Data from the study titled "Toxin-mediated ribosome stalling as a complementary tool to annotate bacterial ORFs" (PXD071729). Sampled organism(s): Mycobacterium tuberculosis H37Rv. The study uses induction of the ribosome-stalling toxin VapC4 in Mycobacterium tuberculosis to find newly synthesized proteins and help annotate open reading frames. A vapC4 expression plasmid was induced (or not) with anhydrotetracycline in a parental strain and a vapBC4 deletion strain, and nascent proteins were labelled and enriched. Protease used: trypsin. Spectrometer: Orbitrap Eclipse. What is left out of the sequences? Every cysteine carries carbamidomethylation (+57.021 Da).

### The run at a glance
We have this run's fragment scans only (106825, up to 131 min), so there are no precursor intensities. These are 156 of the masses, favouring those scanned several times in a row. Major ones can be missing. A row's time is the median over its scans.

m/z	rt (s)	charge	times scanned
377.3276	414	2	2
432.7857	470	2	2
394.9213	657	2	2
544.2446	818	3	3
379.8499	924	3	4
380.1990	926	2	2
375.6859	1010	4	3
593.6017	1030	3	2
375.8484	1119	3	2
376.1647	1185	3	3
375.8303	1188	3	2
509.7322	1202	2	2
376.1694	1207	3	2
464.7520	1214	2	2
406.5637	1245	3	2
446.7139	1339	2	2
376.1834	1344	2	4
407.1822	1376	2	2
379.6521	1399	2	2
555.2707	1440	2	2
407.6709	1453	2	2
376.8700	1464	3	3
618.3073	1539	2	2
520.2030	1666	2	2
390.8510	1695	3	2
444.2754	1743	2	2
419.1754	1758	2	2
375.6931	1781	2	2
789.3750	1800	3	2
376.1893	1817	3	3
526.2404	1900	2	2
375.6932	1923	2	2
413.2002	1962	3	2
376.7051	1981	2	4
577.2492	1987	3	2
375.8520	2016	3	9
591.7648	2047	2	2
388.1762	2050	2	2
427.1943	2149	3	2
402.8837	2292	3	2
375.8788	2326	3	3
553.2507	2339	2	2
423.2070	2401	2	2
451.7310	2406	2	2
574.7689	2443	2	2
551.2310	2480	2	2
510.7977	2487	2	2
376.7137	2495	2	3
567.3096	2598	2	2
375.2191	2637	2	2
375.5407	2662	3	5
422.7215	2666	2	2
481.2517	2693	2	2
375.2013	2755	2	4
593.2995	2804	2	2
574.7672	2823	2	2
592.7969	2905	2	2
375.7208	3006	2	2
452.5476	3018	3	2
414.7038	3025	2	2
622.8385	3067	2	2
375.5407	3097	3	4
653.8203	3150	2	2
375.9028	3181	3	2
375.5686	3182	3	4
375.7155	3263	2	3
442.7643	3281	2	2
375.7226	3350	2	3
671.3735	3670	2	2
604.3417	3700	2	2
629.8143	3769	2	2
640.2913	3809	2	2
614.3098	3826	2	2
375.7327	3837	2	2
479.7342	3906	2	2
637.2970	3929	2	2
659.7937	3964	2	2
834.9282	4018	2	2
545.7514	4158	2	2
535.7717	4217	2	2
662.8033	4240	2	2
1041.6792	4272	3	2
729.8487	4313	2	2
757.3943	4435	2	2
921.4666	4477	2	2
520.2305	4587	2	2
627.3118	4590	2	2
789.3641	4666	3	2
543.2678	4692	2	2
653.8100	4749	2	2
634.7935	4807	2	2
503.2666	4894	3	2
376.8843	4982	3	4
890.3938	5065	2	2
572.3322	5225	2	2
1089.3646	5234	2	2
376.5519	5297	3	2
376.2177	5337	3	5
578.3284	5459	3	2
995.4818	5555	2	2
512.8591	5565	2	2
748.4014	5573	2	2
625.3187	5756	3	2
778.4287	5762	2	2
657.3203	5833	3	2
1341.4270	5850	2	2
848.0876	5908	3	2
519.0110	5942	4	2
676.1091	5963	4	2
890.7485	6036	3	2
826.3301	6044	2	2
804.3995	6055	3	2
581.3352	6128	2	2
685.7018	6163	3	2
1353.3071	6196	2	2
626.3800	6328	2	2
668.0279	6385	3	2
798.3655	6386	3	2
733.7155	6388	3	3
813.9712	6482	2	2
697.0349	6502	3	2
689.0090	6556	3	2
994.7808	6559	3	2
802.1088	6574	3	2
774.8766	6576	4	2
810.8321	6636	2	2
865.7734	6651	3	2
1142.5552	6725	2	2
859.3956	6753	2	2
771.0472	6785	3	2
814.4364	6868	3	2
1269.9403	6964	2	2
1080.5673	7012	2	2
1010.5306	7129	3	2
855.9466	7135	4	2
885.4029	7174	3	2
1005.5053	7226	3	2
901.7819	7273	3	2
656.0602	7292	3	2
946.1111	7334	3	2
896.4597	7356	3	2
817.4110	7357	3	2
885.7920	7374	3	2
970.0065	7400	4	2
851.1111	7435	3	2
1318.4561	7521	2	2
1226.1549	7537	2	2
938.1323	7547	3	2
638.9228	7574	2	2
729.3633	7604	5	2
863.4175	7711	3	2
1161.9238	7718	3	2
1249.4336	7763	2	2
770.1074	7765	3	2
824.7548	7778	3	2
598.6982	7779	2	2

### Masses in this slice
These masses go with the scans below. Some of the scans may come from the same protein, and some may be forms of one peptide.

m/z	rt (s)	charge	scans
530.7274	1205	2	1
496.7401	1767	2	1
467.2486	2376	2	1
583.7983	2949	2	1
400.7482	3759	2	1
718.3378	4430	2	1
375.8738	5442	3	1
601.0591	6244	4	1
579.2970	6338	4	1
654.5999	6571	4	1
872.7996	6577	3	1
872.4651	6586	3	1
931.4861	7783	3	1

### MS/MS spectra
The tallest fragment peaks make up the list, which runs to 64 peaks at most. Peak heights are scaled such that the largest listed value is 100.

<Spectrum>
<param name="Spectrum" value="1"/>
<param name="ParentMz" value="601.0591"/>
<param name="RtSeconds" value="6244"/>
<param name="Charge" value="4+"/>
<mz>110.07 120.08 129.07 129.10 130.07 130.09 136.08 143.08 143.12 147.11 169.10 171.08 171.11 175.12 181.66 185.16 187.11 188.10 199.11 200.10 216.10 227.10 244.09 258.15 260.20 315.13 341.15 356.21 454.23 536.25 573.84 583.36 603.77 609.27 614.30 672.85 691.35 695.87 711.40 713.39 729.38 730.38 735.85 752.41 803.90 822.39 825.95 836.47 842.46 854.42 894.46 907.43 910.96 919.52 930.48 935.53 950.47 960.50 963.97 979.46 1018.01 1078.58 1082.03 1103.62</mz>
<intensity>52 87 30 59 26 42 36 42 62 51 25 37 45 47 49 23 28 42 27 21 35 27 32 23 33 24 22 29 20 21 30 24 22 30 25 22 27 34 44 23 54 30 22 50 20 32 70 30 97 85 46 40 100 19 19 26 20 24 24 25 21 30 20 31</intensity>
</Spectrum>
Fragment annotation:
147.11  y1 +K
260.20  y2 +L
919.52  y9
573.84  y11²⁺ +AR
695.87  y13²⁺ +DE
752.41  y14²⁺ +L
825.95  y15²⁺ +F
729.38  y20³⁺
216.10  b2 +NT
129.10  y1-H2O
130.09  y1-NH3
188.10  a2
110.07  imm. H
120.08  imm. F
136.08  imm. Y
Peptide: NTPETAHFLDEARPTYAGGLLK, 90%

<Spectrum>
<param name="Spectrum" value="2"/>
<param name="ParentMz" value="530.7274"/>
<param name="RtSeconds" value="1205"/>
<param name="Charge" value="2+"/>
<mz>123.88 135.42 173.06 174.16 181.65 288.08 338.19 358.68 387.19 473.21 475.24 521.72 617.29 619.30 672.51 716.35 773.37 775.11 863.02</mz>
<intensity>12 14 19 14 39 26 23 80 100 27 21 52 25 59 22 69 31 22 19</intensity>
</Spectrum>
Fragment annotation:
338.19  y2 +YR
475.24  y3 +H
619.30  y5 +GS
716.35  y6 +P
358.68  y6²⁺
773.37  y7 +G
387.19  y7²⁺
473.21  y9²⁺ +GD
173.06  b2 +DG
288.08  b3 +D
521.72  prec-H2O²⁺
Peptide: DGDGPGSHYR, 99%

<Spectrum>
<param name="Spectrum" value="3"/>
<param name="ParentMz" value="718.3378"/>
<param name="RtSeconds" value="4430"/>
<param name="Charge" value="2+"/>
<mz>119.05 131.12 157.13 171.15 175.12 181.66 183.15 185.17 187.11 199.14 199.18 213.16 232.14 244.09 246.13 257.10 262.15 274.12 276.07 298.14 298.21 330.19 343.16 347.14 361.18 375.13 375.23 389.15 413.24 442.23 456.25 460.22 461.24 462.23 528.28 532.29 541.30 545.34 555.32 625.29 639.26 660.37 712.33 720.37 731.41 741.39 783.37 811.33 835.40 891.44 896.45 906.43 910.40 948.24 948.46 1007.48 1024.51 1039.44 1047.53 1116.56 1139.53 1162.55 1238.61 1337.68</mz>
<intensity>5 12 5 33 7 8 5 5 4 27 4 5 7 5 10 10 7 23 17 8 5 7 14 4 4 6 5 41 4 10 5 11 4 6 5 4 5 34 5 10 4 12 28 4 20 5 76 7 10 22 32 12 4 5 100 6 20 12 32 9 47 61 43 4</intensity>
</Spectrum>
Fragment annotation:
175.12  y1 +R
262.15  y2 +S
375.23  y3 +L
545.34  y5 +GL
660.37  y6 +D
731.41  y7 +A
891.44  y8 +C
948.46  y9 +G
1047.53  y10 +V
1162.55  y11 +D
274.12  b2 +LC
389.15  b3 +D
246.13  a2
244.09  internal-ADG
375.13  internal-CDV
Peptide: LCDVGCADGLLSR, 99%
Probably co-isolated: VVVDQIASYTEGR, 2+, precursor 718.87. Ions: b2 199.14, y2 232.14, b3 298.21, y3 361.18, b4 413.24, y4 462.23, b5 541.30, y5 625.29, y6 712.33, y7 783.37, y8 896.45, y9 1024.51, y10 1139.53, y11 1238.61, y12 1337.68

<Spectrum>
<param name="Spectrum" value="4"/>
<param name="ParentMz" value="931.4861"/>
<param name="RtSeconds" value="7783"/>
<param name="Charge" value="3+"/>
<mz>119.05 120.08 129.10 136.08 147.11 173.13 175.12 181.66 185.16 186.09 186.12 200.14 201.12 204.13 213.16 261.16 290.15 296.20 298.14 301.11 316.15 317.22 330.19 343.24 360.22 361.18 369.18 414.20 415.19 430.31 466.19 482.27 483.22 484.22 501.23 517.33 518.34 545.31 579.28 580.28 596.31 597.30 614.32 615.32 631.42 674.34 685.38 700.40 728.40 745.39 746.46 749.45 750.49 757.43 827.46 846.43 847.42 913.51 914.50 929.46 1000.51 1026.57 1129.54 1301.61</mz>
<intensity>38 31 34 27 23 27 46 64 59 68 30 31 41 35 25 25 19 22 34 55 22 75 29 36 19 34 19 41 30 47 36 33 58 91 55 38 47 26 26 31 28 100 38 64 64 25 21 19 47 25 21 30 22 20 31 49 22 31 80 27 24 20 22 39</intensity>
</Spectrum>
Fragment annotation:
175.12  y1 +R
290.15  y2 +D
361.18  y3 +A
545.31  y5 +AI
674.34  y6 +E
745.39  y7 +A
846.43  y8 +T
213.16  b2 +VL
929.46  y9-CH4SO
1000.51  y10-CH4SO
1129.54  y11-CH4SO
185.16  a2
120.08  imm. F
Peptide: VLLTAVGLGLFTELGDEAM[Oxidation]TAEAIADR, 90%

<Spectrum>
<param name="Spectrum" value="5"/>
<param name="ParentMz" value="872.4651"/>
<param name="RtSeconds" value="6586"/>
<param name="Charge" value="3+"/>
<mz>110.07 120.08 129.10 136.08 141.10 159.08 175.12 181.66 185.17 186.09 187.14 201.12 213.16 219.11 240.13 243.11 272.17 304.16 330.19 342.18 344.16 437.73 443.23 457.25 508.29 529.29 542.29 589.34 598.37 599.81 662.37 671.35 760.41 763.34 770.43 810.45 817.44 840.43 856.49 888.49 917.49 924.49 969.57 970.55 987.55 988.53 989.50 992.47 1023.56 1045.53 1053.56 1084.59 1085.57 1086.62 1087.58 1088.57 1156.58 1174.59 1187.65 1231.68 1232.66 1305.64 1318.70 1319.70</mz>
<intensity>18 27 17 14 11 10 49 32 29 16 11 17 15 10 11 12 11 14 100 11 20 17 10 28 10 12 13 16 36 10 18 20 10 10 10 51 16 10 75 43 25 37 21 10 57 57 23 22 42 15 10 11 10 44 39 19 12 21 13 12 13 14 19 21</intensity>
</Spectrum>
Fragment annotation:
175.12  y1 +R
589.34  y5
856.49  y8 +PAV
969.57  y9 +L
1084.59  y10 +D
1231.68  y11 +F
1318.70  y12 +S
213.16  b2 +IV
599.81  b11²⁺
185.17  a2
110.07  imm. H
120.08  imm. F
1319.70  y12 M+1
Peptide: IVAAAHPHLQCVSFDLPAVTEIAR, 90%
Probably co-isolated: KAFLEDLAVVTGGQVVNPDAGM[Oxidation]VLR, 3+, precursor 872.47. Ions: y6 662.37, b7 817.44, b8 888.49, b9 987.55, b10 1086.62

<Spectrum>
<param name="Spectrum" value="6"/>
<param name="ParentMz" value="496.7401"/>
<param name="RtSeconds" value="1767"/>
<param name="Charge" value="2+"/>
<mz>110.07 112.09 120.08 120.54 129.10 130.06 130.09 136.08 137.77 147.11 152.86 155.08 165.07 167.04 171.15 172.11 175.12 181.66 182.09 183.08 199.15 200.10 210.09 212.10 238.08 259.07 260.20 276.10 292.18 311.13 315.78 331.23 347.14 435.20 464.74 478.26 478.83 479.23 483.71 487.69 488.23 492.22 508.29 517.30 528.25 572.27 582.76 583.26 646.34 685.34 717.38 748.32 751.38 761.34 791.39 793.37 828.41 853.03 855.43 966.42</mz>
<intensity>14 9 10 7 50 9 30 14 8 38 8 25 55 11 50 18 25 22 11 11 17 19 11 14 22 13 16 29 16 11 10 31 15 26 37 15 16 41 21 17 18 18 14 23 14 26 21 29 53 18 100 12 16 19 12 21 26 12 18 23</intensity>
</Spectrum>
Fragment annotation:
147.11  y1 +K
260.20  y2 +L
331.23  y3 +A
517.30  y5 +AD
646.34  y6 +E
717.38  y7 +A
276.10  b2 +M[Oxidation]Q
347.14  b3 +A
129.10  y1-H2O
130.09  y1-NH3
828.41  y8-NH3
212.10  b2-CH4SO
259.07  b2-NH3
464.74  prec-CH4SO²⁺
Peptide: M[Oxidation]QAEADALK, 99%

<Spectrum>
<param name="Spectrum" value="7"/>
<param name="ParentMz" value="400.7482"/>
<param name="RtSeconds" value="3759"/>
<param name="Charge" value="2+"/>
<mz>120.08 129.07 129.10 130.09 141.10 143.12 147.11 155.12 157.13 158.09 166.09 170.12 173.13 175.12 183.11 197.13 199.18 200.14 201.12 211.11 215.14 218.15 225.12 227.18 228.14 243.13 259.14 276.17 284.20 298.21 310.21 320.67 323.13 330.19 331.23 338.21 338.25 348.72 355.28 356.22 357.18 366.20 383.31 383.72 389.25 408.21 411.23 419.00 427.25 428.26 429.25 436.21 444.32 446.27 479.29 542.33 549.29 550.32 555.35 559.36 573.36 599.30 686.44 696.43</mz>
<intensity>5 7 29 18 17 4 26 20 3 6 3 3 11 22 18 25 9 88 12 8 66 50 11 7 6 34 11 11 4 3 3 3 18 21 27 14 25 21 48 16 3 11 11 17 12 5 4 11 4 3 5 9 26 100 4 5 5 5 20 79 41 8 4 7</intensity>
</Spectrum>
Fragment annotation:
147.11  y1 +K
218.15  y2 +A
331.23  y3 +L
444.32  y4 +L
573.36  y5 +E
686.44  y6 +I
228.14  b2 +NI
357.18  b3 +E
129.10  y1-H2O
130.09  y1-NH3
201.12  y2-NH3
555.35  y5-H2O
211.11  b2-NH3
200.14  a2
298.21  internal-LLA
427.25  internal-ELLA
Peptide: NIELLAK, 99%
Probably co-isolated: EILGLTR, 2+, precursor 401.25. Ions: y1 175.12, b2 243.13, y2 276.17, b3 356.22, y3 389.25, y4 446.27, y5 559.36

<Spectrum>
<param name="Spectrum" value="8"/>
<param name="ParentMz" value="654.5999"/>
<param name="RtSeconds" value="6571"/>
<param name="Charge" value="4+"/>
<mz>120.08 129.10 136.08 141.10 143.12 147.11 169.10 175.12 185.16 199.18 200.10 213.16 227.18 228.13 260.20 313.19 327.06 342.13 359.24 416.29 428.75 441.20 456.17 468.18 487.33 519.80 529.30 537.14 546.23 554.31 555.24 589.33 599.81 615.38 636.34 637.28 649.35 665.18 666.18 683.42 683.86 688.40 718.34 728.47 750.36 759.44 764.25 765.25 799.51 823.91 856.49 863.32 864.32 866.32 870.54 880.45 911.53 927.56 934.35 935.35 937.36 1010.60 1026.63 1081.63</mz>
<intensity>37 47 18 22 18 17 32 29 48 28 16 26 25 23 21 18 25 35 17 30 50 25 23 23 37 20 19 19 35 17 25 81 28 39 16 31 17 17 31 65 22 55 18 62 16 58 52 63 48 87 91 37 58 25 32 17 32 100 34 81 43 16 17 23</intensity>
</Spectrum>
The same neutral mass as scan 5, in a different charge state and at about the same time. The peaks in common include scan 5's b2, b11²⁺, y1, y5 and y8.
Fragment annotation:
175.12  y1 +R
359.24  y3 +IA
589.33  y5 +TE
688.40  y6 +V
759.44  y7 +A
856.49  y8 +P
428.75  y8²⁺
213.16  b2 +IV
519.80  b10²⁺
599.81  b11²⁺ +C
649.35  b12²⁺ +V
823.91  b15²⁺ +SFD
880.45  b16²⁺ +L
683.86  b13-H2O²⁺
185.16  a2
313.19  internal-VAAA
120.08  imm. F
Peptide: IVAAAHPHLQCVSFDLPAVTEIAR, 90%

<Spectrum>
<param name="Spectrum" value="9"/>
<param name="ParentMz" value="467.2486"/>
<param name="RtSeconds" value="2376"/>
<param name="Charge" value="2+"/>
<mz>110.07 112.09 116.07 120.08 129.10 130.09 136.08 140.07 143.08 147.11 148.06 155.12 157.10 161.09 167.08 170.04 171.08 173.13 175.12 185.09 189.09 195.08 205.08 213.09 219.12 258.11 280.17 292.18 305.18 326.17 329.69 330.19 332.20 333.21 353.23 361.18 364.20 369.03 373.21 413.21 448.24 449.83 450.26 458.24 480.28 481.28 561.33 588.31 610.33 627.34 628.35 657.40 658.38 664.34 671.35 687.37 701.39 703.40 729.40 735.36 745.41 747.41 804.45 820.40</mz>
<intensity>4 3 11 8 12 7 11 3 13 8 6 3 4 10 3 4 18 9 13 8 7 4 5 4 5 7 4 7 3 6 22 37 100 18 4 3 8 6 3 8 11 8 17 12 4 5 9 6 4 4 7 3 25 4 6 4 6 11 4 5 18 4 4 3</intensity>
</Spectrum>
Fragment annotation:
147.11  y1 +K
333.21  y3 +SV
448.24  y4 +D
561.33  y5 +I
658.38  y6 +P
329.69  y6²⁺
745.41  y7 +S
373.21  y7²⁺
189.09  b2 +ST
129.10  y1-H2O
130.09  y1-NH3
364.20  y7-H2O²⁺
171.08  b2-H2O
258.11  b3-H2O
161.09  a2
458.24  prec-H2O²⁺
326.17  internal-PID
413.21  internal-SPID
Peptide: STSPIDSVK, 99%

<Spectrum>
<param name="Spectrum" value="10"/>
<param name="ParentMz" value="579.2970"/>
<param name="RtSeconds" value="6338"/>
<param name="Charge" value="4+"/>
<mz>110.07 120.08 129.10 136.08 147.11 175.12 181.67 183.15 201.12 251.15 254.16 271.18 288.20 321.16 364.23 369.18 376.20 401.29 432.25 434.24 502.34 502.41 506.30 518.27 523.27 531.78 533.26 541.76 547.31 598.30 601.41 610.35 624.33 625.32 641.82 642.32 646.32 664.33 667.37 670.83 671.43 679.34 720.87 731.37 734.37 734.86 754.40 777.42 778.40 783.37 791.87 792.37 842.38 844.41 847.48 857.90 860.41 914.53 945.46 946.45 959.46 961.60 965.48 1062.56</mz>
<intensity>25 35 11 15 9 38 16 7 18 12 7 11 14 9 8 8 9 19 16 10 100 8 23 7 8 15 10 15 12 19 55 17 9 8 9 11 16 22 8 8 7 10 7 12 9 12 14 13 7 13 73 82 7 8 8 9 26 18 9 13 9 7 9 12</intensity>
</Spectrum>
Fragment annotation:
175.12  y1 +R
288.20  y2 +L
401.29  y3 +L
502.34  y4 +T
601.41  y5 +V
847.48  y7 +DM
254.16  b2 +RP
624.33  b6
945.46  b9 +FSS
541.76  b10²⁺ +H
598.30  b11²⁺ +L
641.82  b12²⁺ +S
734.37  b14²⁺ +GQ
791.87  b15²⁺ +D
271.18  y2-NH3
965.48  y18-NH3²⁺
783.37  b15-NH3²⁺
201.12  internal-LS
251.15  internal-HL
110.07  imm. H
120.08  imm. F
792.37  b15²⁺ M+1
Peptide: RPNGQAFSSHLSGQDMVTLLR, 99%

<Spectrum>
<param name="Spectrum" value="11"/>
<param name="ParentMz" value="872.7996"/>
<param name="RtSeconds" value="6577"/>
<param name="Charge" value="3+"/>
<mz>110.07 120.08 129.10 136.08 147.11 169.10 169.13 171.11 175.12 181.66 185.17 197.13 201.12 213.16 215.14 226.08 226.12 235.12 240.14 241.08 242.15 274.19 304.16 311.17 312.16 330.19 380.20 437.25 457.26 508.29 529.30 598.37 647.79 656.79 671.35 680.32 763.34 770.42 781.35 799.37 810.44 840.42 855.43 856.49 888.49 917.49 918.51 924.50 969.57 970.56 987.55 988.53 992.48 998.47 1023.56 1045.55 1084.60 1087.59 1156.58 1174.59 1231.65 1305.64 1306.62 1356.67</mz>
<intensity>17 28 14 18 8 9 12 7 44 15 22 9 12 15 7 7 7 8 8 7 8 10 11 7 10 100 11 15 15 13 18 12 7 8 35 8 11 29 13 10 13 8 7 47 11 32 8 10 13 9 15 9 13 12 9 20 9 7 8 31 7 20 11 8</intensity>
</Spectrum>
Fragment annotation:
175.12  y1 +R
856.49  y8
969.57  y9 +L
1084.60  y10 +D
213.16  b2 +IV
185.17  a2
242.15  internal-VAA
110.07  imm. H
120.08  imm. F
Peptide: IVAAAHPHLQCVSFDLPAVTEIAR at M+1, 90%

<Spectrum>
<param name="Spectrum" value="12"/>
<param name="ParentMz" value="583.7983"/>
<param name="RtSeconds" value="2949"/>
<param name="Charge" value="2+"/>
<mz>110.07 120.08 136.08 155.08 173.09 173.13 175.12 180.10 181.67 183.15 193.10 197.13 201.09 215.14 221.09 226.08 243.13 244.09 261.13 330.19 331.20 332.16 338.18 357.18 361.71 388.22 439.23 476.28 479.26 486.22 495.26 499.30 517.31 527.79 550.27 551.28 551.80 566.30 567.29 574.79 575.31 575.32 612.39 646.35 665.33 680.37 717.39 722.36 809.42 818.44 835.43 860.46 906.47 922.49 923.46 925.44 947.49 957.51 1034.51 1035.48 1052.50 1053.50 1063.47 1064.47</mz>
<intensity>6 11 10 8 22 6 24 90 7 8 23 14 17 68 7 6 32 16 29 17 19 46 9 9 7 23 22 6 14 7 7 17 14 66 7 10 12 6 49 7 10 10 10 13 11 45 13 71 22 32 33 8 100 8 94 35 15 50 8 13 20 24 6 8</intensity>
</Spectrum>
Fragment annotation:
331.20  y3 +PSK
388.22  y4 +G
551.28  y5 +Y
665.33  y7 +GG
835.43  y9 +IG
906.47  y10 +A
1053.50  y11 +M[Oxidation]
261.13  b2 +IM[Oxidation]
332.16  b3 +A
1035.48  y11-H2O
197.13  b2-CH4SO
551.80  prec-CH4SO²⁺
574.79  prec-H2O²⁺
136.08  imm. Y
Peptide: IM[Oxidation]AIGGGYGPSK, 99%

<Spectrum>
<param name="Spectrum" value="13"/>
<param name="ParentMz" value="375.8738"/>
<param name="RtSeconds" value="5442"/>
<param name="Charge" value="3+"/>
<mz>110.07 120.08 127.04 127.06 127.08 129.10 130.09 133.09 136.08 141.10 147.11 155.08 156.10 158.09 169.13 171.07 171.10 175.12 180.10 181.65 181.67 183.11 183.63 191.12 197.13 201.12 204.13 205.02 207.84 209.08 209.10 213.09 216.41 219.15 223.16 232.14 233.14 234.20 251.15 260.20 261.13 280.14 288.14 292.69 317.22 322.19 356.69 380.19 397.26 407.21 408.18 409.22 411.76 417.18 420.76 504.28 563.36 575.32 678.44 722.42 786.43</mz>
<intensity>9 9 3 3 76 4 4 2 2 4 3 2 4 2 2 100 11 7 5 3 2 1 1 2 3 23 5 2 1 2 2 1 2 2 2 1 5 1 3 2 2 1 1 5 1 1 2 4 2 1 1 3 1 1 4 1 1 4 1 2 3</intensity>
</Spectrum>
Fragment annotation: no assignments
Peptide: unknown

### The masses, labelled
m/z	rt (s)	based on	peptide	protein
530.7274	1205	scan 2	DGDGPGSHYR	tcmO
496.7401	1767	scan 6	M[Oxidation]QAEADALK	Rv1762c
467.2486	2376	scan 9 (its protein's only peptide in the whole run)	STSPIDSVK	Rv2560 (or a close relative) (rests on one peptide)
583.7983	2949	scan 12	IM[Oxidation]AIGGGYGPSK	tcmO
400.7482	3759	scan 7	NIELLAK	tcmO
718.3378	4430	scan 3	LCDVGCADGLLSR	tcmO
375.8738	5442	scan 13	not assigned	-
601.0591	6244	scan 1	NTPETAHFLDEARPTYAGGLLK	tcmO
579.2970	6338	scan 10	RPNGQAFSSHLSGQDMVTLLR	Rv1762c
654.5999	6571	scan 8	IVAAAHPHLQCVSFDLPAVTEIAR	tcmO
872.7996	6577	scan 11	IVAAAHPHLQCVSFDLPAVTEIAR at M+1	tcmO
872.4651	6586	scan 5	IVAAAHPHLQCVSFDLPAVTEIAR	tcmO
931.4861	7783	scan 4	VLLTAVGLGLFTELGDEAM[Oxidation]TAEAIADR	tcmO

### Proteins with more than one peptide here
- Scans 1, 2, 3, 4, 5, 7, 8, 11 and 12: 7 peptides of Tetracenpmycin polyketide synthesis 8-o-methyltransferase (tcmO, A0A654ZTH5). These scans cover residues 9-47, 71-102, 160-166 and 176-212 of its 340 residues.
- Scans 6 and 10: 2 peptides of Encapsulin nanocompartment protein Rv1762c (Rv1762c, O06797). These scans cover residues 83-91 and 132-152 of its 262 residues.